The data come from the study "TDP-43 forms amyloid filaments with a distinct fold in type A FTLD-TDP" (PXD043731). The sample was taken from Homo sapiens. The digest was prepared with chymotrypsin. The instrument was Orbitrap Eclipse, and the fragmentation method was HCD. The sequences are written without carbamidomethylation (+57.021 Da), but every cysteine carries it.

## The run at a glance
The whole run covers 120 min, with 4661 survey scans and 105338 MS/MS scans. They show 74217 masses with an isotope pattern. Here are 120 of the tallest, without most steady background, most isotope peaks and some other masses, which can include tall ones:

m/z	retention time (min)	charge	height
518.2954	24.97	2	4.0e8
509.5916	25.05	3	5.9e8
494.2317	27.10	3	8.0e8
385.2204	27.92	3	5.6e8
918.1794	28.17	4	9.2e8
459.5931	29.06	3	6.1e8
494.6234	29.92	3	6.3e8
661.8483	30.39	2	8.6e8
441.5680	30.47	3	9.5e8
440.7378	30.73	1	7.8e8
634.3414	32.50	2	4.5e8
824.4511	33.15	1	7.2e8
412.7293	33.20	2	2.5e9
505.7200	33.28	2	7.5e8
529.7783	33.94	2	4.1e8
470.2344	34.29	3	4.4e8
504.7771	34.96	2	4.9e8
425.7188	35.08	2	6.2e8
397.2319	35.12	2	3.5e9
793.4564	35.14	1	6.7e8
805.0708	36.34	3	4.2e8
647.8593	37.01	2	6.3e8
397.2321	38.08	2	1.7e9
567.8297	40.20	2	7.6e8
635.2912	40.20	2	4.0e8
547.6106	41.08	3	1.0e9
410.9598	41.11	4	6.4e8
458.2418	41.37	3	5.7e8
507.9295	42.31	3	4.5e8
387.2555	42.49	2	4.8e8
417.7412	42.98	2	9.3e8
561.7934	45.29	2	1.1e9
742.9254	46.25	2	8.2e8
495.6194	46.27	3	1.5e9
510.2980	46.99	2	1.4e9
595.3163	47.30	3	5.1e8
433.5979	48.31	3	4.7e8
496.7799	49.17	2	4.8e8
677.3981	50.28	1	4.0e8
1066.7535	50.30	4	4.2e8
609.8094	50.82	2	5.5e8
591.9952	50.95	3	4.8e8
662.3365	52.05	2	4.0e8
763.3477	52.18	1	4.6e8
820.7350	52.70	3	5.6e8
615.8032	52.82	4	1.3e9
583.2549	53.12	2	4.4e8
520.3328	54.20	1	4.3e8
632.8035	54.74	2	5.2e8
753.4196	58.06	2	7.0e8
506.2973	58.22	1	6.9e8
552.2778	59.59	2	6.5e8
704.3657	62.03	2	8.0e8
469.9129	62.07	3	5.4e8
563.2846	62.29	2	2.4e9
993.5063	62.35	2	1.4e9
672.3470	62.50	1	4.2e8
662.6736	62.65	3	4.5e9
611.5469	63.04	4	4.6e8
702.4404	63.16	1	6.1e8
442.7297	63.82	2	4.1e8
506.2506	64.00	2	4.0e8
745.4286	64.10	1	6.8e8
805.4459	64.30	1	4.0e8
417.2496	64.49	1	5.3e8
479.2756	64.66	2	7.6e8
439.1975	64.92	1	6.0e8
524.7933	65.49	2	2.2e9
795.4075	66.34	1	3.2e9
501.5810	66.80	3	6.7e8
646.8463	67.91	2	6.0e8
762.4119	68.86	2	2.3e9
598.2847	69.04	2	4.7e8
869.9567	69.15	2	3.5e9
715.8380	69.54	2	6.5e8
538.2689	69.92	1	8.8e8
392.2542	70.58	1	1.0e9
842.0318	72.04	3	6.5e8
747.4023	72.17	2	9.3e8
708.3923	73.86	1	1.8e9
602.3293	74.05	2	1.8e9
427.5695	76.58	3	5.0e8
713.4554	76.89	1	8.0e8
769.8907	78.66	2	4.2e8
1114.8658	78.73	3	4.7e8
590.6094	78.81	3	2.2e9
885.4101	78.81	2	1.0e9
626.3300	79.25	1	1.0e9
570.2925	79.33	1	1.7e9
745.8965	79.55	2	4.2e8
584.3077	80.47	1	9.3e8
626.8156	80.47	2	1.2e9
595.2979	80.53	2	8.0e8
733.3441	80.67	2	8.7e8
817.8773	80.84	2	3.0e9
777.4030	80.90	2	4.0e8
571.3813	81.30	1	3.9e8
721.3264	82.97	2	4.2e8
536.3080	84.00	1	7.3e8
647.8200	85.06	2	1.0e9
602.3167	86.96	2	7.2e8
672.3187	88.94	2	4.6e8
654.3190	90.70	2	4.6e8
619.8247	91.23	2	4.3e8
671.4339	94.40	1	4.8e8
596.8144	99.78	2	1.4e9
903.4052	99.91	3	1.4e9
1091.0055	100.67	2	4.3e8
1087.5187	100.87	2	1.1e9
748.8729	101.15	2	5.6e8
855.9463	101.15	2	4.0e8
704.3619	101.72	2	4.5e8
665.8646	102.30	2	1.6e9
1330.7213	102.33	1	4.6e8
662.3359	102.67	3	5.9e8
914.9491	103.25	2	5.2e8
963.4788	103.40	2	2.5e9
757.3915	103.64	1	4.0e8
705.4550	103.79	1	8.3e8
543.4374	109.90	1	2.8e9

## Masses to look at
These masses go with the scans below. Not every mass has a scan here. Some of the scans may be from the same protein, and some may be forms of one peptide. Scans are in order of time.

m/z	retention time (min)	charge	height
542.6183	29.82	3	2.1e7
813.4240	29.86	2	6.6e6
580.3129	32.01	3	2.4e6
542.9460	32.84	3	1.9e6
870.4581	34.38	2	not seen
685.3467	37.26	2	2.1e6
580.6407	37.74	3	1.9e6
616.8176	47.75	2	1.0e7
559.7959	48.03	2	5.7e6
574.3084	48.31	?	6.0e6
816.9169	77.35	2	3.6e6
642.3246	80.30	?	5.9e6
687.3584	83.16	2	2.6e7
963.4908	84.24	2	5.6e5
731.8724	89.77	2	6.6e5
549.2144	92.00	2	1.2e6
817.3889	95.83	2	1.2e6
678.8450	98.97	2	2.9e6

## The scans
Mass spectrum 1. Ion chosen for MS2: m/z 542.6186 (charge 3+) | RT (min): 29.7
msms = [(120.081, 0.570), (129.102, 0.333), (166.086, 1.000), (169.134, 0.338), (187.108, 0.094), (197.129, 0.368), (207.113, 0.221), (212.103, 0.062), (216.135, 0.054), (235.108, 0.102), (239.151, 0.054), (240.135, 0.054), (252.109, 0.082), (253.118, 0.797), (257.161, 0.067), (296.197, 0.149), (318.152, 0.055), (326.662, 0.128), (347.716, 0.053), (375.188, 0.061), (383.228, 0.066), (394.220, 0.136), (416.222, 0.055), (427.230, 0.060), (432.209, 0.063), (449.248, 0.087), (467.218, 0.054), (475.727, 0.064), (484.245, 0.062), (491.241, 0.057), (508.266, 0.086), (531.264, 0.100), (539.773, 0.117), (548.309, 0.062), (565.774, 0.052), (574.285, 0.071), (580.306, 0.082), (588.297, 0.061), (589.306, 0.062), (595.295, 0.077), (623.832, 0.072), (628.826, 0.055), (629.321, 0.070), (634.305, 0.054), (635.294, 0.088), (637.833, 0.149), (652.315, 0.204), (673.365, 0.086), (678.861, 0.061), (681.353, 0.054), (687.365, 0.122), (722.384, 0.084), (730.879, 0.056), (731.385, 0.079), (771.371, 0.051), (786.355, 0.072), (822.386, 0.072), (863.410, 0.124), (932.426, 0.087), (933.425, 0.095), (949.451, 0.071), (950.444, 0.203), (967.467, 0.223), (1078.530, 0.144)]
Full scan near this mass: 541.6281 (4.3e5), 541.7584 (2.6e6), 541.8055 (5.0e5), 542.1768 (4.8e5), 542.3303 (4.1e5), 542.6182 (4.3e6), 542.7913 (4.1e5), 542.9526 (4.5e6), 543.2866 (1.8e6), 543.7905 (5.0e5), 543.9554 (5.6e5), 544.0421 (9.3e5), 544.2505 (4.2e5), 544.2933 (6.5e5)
Shortlist:
1) KQHNSGPNSKPVVSF: 99%
Identified fragments:
166.086	y_1
253.118	y_2
120.081	b_2-H2O(2+)
197.129	internal PV
169.134	internal PV-CO
652.315	b_6
950.444	b_9
637.833	b_12(2+)
296.197	internal PVV
1078.530	b_10
394.220	b_3
326.662	b_6(2+)
863.410	b_8
687.365	b_13(2+)
539.773	b_10(2+)
235.108	y_2-H2O
531.264	b_10-NH3(2+)
933.425	b_9-NH3
187.108	internal VS
635.294	b_6-NH3
932.426	b_9-H2O
508.266	b_4
252.109	internal HN
731.385	b_14(2+)+i
595.295	b_5
629.321	b_12-NH3(2+)
257.161	b_2
383.228	internal PVVS
475.727	b_9(2+)
432.209	b_8(2+)
212.103	internal PN
548.309	y_5
375.188	b_7(2+)
588.297	b_11(2+)
678.861	b_13-NH3(2+)
427.230	internal PNSK
491.241	b_4-NH3
730.879	b_14(2+)
628.826	b_12-H2O(2+)
318.152	b_6-NH3(2+)
634.305	b_6-H2O
216.135	internal SK
467.218	b_9-NH3(2+)
239.151	b_2-H2O
240.135	b_2-NH3

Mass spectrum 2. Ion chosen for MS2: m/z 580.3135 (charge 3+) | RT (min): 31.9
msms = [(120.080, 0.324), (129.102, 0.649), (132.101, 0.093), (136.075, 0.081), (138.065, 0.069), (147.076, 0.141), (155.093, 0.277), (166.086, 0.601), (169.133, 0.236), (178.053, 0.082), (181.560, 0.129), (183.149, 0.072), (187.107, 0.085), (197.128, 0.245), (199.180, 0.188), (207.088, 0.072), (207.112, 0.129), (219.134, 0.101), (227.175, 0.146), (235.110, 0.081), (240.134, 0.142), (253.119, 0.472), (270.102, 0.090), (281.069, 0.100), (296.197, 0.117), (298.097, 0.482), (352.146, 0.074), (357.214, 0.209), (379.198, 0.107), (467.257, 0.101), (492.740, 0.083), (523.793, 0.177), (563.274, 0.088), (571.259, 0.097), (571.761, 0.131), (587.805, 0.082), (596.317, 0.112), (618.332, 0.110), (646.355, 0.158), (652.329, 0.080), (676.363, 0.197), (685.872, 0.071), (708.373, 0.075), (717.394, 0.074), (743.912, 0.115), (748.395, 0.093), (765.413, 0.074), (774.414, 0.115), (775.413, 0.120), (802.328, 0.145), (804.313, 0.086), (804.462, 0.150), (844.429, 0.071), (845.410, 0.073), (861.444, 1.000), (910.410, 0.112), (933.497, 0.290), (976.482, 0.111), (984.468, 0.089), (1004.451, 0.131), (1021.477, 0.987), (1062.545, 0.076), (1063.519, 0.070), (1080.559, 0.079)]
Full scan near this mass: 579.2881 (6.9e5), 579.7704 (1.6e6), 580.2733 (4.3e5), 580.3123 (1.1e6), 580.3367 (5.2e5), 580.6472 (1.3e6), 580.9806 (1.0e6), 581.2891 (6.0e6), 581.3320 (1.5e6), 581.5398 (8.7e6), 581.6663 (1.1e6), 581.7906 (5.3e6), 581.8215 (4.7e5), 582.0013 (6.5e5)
Against scan 1, the neutral mass is about 113.08 Da heavier. Recurring here: scan 1's y_1 and y_2. Moved by the same mass, divided by the ion's charge: scan 1's b_5 to 708.373 (b_6 here), b_6 to 765.413 (b_7 here), b_8 to 976.482 (b_9 here), b_9 to 1063.519 (b_10 here), b_10(2+) to 596.317 (b_11(2+) here).
Shortlist:
1) LKQHNSGPNSKPVVSF: 90%
Identified fragments:
166.086	y_1
253.119	y_2
120.080	imm. F
296.197	internal PVV
743.912	b_14(2+)
596.317	b_11(2+)
976.482	b_9
587.805	b_11-NH3(2+)
235.110	y_2-H2O
708.373	b_6
765.413	b_7
845.410	b_8-NH3
685.872	b_13-NH3(2+)
844.429	b_8-H2O
1063.519	b_10

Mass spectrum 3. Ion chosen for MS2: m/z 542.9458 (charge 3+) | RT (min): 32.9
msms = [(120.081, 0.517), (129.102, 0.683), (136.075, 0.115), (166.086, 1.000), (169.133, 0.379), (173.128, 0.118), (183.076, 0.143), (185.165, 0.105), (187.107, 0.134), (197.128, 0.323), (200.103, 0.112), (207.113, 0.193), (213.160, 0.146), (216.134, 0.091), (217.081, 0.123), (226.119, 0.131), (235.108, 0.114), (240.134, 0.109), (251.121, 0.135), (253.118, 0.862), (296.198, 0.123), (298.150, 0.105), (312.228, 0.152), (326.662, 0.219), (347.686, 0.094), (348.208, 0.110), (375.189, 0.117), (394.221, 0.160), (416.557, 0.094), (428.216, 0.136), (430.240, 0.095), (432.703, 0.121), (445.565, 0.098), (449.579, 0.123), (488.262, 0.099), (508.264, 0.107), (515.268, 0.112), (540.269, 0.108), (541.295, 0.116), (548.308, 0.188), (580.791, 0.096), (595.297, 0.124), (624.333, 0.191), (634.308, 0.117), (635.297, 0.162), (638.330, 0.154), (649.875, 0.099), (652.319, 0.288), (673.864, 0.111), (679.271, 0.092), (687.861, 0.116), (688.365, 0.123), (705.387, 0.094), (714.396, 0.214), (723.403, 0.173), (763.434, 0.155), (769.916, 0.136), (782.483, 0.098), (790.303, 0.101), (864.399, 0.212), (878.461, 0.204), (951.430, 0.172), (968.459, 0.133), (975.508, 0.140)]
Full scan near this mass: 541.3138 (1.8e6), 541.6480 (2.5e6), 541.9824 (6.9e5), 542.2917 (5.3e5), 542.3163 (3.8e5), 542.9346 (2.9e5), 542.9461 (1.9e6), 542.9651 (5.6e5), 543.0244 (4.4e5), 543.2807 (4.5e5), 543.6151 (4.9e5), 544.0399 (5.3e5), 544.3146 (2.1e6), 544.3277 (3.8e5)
Against scan 1, the neutral mass is about 0.98 Da heavier. Shared peaks include scan 1's b_4, b_5, b_6, b_6(2+), b_7(2+), y_1, y_2 and y_5. Shifted by that mass, divided by the ion's charge: that scan's b_8 to 864.399, b_8(2+) to 432.703, b_9 to 951.430, b_10(2+) to 540.269, b_12(2+) to 638.330.
Shortlist:
1) KQHNSGPN[+0.9840]SKPVVSF: 99%
Identified fragments:
166.086	y_1
253.118	y_2
120.081	b_2-H2O(2+)
169.133	internal PV-CO
197.128	internal PV
652.319	b_6
326.662	b_6(2+)
864.399	b_8
878.461	y_8
624.333	internal PN[+0.9840]SKPV
548.308	y_5
951.430	b_9
635.297	b_6-NH3
394.221	b_3
763.434	y_7
638.330	b_12(2+)
975.508	y_9
428.216	internal PN[+0.9840]SK
187.107	internal VS
595.297	b_5
296.198	internal PVV
688.365	b_13(2+)+i
432.703	b_8(2+)
375.189	b_7(2+)
634.308	b_6-H2O
687.861	b_13(2+)
235.108	y_2-H2O
240.134	b_2-NH3
540.269	b_10(2+)
508.264	b_4
298.150	b_5(2+)
488.262	y_9(2+)
216.134	internal SK

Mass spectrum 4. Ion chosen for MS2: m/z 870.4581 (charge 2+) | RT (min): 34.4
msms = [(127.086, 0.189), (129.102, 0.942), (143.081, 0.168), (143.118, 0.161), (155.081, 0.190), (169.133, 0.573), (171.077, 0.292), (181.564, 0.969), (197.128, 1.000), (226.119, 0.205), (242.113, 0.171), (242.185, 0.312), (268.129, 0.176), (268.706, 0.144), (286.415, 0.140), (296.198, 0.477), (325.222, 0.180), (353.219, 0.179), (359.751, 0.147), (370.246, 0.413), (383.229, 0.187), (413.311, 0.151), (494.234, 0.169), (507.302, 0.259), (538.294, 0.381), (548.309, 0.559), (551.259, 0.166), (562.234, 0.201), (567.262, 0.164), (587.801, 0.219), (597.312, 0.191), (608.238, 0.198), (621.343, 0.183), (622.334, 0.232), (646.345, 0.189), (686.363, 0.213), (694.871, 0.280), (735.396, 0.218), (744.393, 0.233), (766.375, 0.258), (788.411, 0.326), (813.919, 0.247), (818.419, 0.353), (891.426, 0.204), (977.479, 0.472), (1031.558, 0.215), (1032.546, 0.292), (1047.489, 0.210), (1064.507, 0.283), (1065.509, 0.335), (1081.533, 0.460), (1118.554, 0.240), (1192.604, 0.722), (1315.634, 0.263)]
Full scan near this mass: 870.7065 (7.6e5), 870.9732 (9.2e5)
Relative to scan 2, the neutral mass is about 0.98 Da heavier. Shifted by that mass, divided by the ion's charge: that scan's b_9 to 977.479, b_10 to 1064.507, b_14(2+) to 744.393.
Shortlist:
1) LKQHN[+0.9840]SGPNSKPVVSF: 75%
2) LKQHNSGPN[+0.9840]SKPVVSF: 20%
Identified fragments, assuming the first:
1192.604	b_11
548.309	y_5
296.198	internal PVV
977.479	b_9
370.246	b_3
1065.509	b_10+i
242.185	b_2
1064.507	b_10
694.871	b_13(2+)
507.302	b_4
766.375	b_7
813.919	y_15(2+)
744.393	b_14(2+)
622.334	b_5
587.801	b_11-H2O(2+)
735.396	b_14-H2O(2+)
1031.558	y_10
686.363	b_13-NH3(2+)
1047.489	b_10-NH3
383.229	internal PVVS
325.222	internal KPV
353.219	b_3-NH3
242.113	internal SGP

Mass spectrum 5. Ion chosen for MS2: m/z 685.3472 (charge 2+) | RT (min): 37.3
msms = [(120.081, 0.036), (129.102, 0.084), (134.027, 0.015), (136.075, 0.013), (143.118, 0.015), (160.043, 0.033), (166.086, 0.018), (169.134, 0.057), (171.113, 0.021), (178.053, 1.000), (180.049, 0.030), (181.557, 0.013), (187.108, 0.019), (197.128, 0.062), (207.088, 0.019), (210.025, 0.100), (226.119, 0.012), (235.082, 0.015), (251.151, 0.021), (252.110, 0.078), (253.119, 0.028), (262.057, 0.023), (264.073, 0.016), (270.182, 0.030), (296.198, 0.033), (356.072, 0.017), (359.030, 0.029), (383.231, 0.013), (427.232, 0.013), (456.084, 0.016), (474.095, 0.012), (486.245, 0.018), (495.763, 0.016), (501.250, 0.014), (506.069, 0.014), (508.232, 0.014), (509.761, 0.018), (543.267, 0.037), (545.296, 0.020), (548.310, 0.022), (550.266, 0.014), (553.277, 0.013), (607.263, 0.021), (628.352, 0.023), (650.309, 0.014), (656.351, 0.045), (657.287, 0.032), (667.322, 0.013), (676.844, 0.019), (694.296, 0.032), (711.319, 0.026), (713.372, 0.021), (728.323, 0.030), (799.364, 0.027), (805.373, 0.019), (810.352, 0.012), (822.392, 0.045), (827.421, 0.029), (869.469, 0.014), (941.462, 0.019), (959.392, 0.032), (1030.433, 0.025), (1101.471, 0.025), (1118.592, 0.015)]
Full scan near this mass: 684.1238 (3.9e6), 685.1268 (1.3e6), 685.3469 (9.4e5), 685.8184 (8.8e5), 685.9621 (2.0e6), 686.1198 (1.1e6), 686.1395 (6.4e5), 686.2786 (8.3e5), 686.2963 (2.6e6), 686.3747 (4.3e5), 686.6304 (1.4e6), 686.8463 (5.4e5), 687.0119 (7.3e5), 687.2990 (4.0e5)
Compared with scan 1, this peptide measures about 256.15 Da lighter. Shared peaks include that scan's y_1, y_2 and y_5. Moved by the same mass, divided by the ion's charge: scan 1's b_4 to 252.110 (b_2 here), b_8 to 607.263 (b_6 here), b_9 to 694.296 (b_7 here), b_10 to 822.392 (b_8 here), b_12(2+) to 509.761 (b_10(2+) here).
Shortlist:
1) HNSGPNSKPVVSF: 90%
Identified fragments:
252.110	b_2
822.392	b_8
120.081	imm. F
694.296	b_7
253.119	y_2
548.310	y_5
607.263	b_6
805.373	b_8-NH3
676.844	p-NH3(2+)
166.086	y_1
509.761	b_10(2+)
235.082	b_2-NH3
1118.592	y_11
501.250	b_10-NH3(2+)

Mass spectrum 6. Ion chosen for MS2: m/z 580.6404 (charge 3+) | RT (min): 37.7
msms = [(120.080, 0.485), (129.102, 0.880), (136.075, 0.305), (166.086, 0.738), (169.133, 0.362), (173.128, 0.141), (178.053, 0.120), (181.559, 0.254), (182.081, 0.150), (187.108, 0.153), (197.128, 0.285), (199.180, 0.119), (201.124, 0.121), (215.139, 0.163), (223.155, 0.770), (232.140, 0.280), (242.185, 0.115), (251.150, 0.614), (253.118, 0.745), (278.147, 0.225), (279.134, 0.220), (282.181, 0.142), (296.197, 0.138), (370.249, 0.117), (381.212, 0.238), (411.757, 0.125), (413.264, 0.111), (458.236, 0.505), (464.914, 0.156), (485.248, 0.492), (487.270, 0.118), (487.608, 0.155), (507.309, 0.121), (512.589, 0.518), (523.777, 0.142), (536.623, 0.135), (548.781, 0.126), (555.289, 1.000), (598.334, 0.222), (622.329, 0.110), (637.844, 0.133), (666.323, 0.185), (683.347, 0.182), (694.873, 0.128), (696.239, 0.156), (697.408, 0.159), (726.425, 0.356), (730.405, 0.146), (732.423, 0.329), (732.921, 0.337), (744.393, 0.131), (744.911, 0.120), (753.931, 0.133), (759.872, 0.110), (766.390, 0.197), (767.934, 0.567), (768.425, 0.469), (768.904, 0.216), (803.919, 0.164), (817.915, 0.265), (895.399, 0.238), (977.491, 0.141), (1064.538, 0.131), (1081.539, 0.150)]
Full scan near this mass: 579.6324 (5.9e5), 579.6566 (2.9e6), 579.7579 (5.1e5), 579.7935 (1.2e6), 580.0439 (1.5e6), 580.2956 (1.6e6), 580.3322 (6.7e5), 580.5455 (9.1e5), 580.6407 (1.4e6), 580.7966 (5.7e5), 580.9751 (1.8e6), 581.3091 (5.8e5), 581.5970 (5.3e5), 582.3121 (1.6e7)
Against scan 2, this peptide measures about 0.98 Da heavier. The peaks in common include scan 2's y_1 and y_2. Moved by the same mass, divided by the ion's charge: scan 2's b_7 to 766.390, b_14(2+) to 744.393.
Shortlist:
1) LKQHN[+0.9840]SGPNSKPVVSF: 95%
Identified fragments:
253.118	y_2
166.086	y_1
120.080	imm. F
766.390	b_7
977.491	b_9
744.393	b_14(2+)
694.873	b_13(2+)
507.309	b_4
370.249	b_3
242.185	b_2
622.329	b_5

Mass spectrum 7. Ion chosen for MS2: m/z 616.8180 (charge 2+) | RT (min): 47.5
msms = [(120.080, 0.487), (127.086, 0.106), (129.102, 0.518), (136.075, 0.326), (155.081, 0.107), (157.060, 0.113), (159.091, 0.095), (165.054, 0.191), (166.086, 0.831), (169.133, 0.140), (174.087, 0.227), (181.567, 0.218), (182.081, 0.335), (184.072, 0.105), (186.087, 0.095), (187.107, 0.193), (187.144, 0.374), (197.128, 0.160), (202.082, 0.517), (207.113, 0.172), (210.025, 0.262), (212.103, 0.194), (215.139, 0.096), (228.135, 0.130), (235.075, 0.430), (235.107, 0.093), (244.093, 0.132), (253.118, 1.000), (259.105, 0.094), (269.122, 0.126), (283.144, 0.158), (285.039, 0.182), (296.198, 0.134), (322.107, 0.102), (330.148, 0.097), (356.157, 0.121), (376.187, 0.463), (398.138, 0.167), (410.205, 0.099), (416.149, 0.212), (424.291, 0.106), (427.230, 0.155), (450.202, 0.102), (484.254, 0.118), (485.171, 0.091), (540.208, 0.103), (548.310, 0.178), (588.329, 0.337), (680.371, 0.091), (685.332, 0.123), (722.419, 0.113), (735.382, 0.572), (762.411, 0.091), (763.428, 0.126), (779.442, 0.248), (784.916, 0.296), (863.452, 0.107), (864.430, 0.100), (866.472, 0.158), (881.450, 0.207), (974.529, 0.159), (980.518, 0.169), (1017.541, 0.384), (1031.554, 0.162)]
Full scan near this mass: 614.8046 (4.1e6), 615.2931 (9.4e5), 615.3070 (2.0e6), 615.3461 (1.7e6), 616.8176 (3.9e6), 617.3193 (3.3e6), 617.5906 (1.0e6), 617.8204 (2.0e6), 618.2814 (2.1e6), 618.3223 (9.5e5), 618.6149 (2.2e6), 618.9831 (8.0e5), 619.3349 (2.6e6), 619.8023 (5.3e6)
Relative to scan 5, the neutral mass is about 137.06 Da lighter. Recurring here: scan 5's y_1, y_2 and y_5. Shifted by that mass: that scan's b_8 to 685.332 (b_7 here).
Shortlist:
1) NSGPNSKPVVSF: 99%
Identified fragments:
253.118	y_2
166.086	y_1
202.082	b_2
120.080	imm. F
174.087	a_2
881.450	b_9
548.310	y_5
980.518	b_10
1031.554	y_10
974.529	y_9
427.230	internal PNSK
296.198	internal PVV
763.428	y_7
685.332	b_7
356.157	b_4
863.452	b_9-H2O
424.291	internal KPVV
184.072	b_2-H2O
540.208	b_6-NH3
864.430	b_9-NH3
259.105	b_3
235.107	y_2-H2O

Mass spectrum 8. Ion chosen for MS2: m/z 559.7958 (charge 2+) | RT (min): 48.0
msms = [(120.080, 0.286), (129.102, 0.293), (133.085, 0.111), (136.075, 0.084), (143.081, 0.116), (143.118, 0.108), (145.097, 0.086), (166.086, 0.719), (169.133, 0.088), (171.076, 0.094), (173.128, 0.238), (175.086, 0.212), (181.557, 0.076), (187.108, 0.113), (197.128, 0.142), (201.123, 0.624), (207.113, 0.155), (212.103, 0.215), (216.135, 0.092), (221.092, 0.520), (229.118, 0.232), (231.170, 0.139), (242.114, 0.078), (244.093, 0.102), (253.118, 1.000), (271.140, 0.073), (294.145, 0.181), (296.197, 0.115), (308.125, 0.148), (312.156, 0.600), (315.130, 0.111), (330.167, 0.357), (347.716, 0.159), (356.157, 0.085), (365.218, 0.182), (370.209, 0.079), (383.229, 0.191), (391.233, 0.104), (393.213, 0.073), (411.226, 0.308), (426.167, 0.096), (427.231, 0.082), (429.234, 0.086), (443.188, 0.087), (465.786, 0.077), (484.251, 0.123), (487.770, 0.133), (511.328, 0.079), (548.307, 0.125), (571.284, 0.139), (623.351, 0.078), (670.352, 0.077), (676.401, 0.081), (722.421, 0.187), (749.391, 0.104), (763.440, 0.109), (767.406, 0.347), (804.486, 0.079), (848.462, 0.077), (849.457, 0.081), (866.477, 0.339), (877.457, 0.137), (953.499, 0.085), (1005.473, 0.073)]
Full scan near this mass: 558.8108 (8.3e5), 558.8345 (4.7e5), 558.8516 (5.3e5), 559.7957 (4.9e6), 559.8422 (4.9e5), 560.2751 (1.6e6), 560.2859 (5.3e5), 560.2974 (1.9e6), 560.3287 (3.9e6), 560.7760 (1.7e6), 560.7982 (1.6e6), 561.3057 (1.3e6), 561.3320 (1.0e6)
Against scan 7, the neutral mass is about 114.04 Da lighter. Recurring here: that scan's y_1, y_2, y_5 and y_7. Moved by the same mass: that scan's b_4 to 242.114 (b_3 here), b_7 to 571.284 (b_6 here), b_9 to 767.406 (b_8 here), b_10 to 866.477 (b_9 here).
Shortlist:
1) SGPNSKPVVSF: 99%
Identified fragments:
253.118	y_2
166.086	y_1
767.406	b_8
866.477	b_9
120.080	imm. F
383.229	internal PVVS
571.284	b_6
487.770	y_9(2+)
548.307	y_5
296.197	internal PVV
763.440	y_7
749.391	b_8-H2O
426.167	b_5-NH3
443.188	b_5
953.499	b_10
356.157	b_4
427.231	internal PNSK
676.401	y_6
623.351	internal PNSKPV
242.114	b_3
848.462	b_9-H2O

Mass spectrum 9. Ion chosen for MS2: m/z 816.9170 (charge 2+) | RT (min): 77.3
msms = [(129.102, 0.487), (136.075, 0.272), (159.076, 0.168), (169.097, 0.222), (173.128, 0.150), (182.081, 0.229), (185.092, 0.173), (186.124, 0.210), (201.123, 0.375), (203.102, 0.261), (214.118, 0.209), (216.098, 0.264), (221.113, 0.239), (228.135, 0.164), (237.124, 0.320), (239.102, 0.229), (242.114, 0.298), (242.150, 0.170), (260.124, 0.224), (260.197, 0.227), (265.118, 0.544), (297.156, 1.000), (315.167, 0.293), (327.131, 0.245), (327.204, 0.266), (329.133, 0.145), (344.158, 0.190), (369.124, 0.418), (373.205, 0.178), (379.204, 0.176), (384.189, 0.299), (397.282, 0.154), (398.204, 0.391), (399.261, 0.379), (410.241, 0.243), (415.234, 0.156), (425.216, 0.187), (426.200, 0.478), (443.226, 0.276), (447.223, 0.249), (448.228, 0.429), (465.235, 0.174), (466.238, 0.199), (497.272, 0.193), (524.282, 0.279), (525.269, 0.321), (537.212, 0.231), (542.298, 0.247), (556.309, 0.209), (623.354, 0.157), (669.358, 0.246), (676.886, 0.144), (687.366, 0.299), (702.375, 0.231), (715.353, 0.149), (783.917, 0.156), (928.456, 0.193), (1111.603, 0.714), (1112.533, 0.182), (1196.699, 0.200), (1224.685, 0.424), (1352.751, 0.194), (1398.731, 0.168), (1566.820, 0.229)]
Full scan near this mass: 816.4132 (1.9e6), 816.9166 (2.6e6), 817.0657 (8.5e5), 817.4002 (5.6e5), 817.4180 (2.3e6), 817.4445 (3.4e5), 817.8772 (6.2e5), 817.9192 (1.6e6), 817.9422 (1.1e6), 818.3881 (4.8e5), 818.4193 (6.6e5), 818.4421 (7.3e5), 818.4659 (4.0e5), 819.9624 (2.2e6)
Shortlist:
1) QSAGVVVSMSPAQLGTT: 90%
Identified fragments:
297.156	internal PAQ
426.200	b_5-NH3
525.269	b_6-NH3
384.189	internal SPAQ
687.366	y_7
315.167	internal SAGV
524.282	b_6-H2O
443.226	b_5
327.204	internal AGVV
216.098	b_2
203.102	y_2-H2O
542.298	b_6
669.358	y_7-H2O
327.131	b_4-NH3
410.241	internal PAQL
221.113	y_2
260.124	y_3-H2O
928.456	b_10-H2O
344.158	b_4
425.216	b_5-H2O
373.205	y_4-H2O
228.135	internal AGV
623.354	b_7-H2O
415.234	a_5

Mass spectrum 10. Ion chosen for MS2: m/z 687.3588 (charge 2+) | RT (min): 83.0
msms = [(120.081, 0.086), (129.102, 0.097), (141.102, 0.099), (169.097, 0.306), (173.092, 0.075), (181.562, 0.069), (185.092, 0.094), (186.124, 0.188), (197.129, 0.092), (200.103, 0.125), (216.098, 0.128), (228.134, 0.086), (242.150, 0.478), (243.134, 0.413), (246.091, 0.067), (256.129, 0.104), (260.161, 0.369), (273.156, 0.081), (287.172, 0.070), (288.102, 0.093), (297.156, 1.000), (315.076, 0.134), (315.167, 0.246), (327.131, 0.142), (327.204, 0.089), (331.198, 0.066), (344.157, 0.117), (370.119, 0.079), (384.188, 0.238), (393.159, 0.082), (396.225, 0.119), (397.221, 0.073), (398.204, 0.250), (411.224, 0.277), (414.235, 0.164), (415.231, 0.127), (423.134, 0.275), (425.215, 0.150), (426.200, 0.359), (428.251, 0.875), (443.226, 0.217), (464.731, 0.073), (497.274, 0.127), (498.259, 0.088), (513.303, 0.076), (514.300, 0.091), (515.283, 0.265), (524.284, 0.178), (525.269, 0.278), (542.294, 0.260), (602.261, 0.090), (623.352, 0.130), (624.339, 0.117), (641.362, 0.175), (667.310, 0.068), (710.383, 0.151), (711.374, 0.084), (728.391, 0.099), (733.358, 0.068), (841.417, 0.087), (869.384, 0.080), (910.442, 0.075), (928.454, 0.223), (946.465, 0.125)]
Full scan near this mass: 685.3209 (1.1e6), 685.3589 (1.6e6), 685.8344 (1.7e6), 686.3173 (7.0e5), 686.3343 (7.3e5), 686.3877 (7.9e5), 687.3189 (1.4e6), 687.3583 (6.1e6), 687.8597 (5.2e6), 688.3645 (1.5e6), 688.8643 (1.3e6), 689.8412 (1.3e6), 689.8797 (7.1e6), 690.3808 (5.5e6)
Relative to scan 9, the neutral mass is about 259.12 Da lighter. The peaks in common include scan 9's b_2, b_4, b_5 and b_6. Moved by the same mass: scan 9's y_7 to 428.251 (y_4 here).
Shortlist:
1) QSAGVVVSMSPAQL: 99%
Identified fragments:
297.156	internal PAQ
428.251	y_4
242.150	y_2-H2O
243.134	y_2-NH3
260.161	y_2
426.200	b_5-NH3
169.097	internal PA
525.269	b_6-NH3
411.224	y_4-NH3
515.283	y_5
542.294	b_6
315.167	internal SAGV
384.188	internal SPAQ
928.454	b_10-H2O
443.226	b_5
524.284	b_6-H2O
641.362	b_7
710.383	b_8-H2O
425.215	b_5-H2O
327.131	b_4-NH3
623.352	b_7-H2O
216.098	b_2
497.274	y_5-H2O
415.231	a_5
200.103	internal AQ
946.465	b_10
344.157	b_4
624.339	b_7-NH3
256.129	internal SPA
141.102	internal PA-CO
728.391	b_8
185.092	internal SP
514.300	a_6
327.204	internal AGVV
498.259	y_5-NH3
841.417	b_9-H2O
228.134	internal AGV
711.374	b_8-NH3
733.358	y_7
331.198	y_3

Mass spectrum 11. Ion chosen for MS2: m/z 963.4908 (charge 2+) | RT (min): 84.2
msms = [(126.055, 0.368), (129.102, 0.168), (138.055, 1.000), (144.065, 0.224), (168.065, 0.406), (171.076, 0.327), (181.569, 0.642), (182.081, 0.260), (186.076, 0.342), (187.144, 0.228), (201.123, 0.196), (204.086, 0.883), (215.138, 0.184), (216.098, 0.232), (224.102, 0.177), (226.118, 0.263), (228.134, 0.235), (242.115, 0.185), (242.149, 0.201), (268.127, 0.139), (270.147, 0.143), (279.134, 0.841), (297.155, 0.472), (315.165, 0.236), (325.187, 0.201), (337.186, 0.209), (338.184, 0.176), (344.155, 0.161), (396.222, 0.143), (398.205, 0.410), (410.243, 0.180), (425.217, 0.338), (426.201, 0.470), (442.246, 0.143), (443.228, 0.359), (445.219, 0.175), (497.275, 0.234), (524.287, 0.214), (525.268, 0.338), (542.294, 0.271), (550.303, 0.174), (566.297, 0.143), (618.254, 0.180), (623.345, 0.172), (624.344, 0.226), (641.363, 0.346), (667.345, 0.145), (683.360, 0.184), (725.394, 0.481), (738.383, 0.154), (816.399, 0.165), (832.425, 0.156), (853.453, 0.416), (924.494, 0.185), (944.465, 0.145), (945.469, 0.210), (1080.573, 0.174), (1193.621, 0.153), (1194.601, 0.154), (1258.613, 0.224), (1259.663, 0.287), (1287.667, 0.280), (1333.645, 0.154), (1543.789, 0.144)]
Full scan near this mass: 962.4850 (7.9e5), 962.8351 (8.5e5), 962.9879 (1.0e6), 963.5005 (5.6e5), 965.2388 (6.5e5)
Shortlist:
1) QSAGVVVSM[+15.9949]SPAQLGTTIY at M+1: 90%
Identified fragments:
297.155	internal PAQ
426.201	b_5-NH3
443.228	b_5
641.363	b_7
425.217	b_5-H2O
525.268	b_6-NH3
542.294	b_6
182.081	y_1
315.165	internal SAGV
228.134	internal AGV
216.098	b_2
624.344	b_7-H2O+i
1258.613	b_13
524.287	b_6-H2O
410.243	internal PAQL
623.345	b_7-H2O
344.155	b_4

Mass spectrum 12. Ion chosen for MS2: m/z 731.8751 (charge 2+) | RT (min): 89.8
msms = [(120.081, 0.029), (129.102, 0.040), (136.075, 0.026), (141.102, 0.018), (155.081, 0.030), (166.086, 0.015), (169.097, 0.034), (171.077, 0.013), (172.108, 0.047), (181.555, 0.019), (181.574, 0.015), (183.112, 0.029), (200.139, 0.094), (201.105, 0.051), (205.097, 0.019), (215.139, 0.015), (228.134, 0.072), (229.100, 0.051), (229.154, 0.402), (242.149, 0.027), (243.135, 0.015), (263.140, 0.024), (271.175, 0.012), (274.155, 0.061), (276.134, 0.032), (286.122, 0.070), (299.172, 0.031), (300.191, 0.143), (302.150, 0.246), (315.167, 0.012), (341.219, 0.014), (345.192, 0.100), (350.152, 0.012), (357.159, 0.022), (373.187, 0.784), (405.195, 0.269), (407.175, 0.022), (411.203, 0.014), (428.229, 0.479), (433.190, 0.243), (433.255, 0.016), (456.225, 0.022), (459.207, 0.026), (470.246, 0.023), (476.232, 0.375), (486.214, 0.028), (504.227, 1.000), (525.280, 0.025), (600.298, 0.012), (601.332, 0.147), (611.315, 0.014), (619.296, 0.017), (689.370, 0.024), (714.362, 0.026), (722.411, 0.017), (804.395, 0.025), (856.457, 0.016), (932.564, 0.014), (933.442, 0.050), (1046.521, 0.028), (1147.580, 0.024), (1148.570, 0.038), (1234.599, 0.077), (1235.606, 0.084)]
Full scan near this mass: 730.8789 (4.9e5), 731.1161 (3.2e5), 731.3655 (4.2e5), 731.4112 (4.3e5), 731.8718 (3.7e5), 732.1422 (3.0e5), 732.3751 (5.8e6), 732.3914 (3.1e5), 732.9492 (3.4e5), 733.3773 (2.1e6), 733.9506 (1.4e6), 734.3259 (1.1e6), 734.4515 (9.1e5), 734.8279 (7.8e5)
Shortlist:
1) NLSTLEDLNTRW at M+1: 70%
Identified fragments:
200.139	a_2
1235.606	y_10+i
1234.599	y_10
228.134	b_2
933.442	y_7
1046.521	y_8
804.395	y_6
1147.580	y_9
689.370	y_5
205.097	y_1
315.167	b_3

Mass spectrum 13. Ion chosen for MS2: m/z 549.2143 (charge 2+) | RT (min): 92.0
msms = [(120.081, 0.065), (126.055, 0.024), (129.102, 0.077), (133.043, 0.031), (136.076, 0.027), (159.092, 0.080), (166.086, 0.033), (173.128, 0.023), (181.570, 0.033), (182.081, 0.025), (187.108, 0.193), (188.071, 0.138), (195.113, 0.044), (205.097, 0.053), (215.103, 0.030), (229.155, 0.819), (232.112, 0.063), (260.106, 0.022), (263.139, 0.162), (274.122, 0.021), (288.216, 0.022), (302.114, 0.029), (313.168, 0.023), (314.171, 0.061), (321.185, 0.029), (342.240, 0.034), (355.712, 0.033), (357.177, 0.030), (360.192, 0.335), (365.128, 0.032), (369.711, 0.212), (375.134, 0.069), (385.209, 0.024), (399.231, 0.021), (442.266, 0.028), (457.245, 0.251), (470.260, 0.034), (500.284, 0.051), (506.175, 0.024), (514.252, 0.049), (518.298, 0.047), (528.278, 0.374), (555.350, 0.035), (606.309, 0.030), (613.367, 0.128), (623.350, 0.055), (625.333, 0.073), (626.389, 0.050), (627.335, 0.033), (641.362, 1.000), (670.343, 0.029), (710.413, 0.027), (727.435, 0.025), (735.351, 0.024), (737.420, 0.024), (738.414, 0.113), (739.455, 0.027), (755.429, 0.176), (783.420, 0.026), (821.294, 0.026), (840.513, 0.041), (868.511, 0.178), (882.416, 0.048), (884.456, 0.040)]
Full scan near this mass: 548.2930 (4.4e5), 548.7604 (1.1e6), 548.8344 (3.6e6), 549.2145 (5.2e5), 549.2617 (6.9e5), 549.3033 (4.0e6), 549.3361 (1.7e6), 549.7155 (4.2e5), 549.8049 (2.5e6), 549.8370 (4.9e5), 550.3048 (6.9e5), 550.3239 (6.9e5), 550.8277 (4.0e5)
Shortlist: unknown

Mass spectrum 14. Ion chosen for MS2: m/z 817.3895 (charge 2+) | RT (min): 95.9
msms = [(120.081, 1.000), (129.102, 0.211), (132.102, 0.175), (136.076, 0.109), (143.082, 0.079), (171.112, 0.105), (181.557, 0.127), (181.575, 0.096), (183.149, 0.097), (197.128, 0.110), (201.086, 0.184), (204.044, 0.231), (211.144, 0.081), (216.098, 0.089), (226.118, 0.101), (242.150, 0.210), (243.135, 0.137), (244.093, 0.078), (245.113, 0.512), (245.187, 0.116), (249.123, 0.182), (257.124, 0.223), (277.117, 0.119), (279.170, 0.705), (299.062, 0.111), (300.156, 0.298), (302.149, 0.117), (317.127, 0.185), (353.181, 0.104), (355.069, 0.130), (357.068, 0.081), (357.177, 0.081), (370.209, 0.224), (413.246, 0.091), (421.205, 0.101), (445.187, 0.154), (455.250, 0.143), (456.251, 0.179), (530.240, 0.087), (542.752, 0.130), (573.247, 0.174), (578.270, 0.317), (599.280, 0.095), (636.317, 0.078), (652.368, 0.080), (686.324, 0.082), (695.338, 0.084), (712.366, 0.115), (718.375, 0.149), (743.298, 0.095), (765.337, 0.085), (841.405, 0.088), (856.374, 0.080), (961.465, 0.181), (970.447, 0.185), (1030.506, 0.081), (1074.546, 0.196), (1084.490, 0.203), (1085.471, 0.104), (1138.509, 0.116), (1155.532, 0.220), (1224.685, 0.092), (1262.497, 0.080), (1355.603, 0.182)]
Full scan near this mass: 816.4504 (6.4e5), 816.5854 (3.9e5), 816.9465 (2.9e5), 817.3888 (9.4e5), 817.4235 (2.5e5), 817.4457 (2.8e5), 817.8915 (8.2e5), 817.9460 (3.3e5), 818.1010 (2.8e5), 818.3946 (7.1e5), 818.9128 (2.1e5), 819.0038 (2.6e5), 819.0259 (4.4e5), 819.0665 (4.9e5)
Shortlist:
1) IGEIGGNAEENAAEFL: 99%
Identified fragments:
120.081	imm. F
279.170	y_2
300.156	b_3
257.124	internal NAA
1155.532	b_12
1084.490	b_11
970.447	b_10
1355.603	b_14
132.102	y_1
1138.509	b_12-NH3
712.366	b_8
171.112	b_2
413.246	b_4
841.405	b_9
695.338	b_8-NH3
357.177	internal GEIG

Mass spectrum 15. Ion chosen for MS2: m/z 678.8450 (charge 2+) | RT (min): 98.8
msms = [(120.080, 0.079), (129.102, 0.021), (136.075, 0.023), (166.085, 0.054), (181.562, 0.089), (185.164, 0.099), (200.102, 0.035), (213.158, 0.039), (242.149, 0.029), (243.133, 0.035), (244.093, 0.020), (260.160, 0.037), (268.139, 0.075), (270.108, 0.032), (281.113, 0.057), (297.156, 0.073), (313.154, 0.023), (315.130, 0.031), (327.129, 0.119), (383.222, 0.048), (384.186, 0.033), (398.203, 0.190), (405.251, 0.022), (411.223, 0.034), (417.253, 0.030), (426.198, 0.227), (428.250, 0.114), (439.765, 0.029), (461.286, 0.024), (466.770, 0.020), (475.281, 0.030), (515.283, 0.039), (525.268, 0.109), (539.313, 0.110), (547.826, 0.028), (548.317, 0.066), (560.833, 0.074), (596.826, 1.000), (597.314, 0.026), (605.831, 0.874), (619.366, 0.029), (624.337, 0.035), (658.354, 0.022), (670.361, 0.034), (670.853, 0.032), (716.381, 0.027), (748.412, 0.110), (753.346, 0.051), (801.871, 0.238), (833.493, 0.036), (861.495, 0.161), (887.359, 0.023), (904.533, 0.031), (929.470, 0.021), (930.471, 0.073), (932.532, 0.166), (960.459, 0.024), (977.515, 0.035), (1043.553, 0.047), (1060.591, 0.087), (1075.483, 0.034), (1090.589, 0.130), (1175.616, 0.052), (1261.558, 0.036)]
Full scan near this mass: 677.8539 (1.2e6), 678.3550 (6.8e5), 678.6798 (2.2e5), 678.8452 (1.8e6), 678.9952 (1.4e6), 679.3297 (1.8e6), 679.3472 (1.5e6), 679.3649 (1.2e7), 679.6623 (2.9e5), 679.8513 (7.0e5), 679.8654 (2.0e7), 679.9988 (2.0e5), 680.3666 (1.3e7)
Compared with scan 10, the neutral mass is about 17.03 Da lighter. Shared peaks include scan 10's y_2, y_4 and y_5. Shifted by that mass: scan 10's b_4 to 327.129, b_5 to 426.198, b_6 to 525.268, b_7 to 624.337.
Shortlist:
1) [-17.0265]-QSAGVVVSMSPAQL: 90%
Identified fragments:
426.198	b_5
398.203	a_5
327.129	b_4
428.250	y_4
525.268	b_6
515.283	y_5
260.160	y_2
624.337	b_7
243.133	y_2-NH3
411.223	y_4-NH3
270.108	b_3
242.149	y_2-H2O

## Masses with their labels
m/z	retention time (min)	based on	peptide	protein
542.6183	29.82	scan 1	KQHNSGPNSKPVVSF	SUCLG1
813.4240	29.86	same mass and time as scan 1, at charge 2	KQHNSGPNSKPVVSF	SUCLG1
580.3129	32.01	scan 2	LKQHNSGPNSKPVVSF	SUCLG1
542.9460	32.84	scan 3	KQHNSGPN[+0.9840]SKPVVSF	SUCLG1
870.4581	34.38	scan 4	LKQHN[+0.9840]SGPNSKPVVSF (site uncertain)	SUCLG1
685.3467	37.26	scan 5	HNSGPNSKPVVSF	SUCLG1
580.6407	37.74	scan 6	LKQHN[+0.9840]SGPNSKPVVSF	SUCLG1
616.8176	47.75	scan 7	NSGPNSKPVVSF	SUCLG1
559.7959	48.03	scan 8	SGPNSKPVVSF	SUCLG1
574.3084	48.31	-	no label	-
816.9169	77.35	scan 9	QSAGVVVSMSPAQLGTT	SUCLG1
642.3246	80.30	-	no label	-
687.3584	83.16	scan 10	QSAGVVVSMSPAQL	SUCLG1
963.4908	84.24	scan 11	QSAGVVVSM[+15.9949]SPAQLGTTIY at M+1	SUCLG1
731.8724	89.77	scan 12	NLSTLEDLNTRW at M+1 (uncertain)	DMD, if the peptide is right
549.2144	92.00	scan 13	no label	-
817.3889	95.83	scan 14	IGEIGGNAEENAAEFL	SUCLG1
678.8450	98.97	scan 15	[-17.0265]-QSAGVVVSMSPAQL	SUCLG1

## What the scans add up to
- Scans 1, 2, 3, 4, 5, 6, 7, 8, 9, 10, 11, 14 and 15: 9 peptides of Succinate--CoA ligase [ADP/GDP-forming] subunit alpha, mitochondrial (SUCLG1, P53597). These scans cover residues 255-285 and 319-337 of its 346 residues.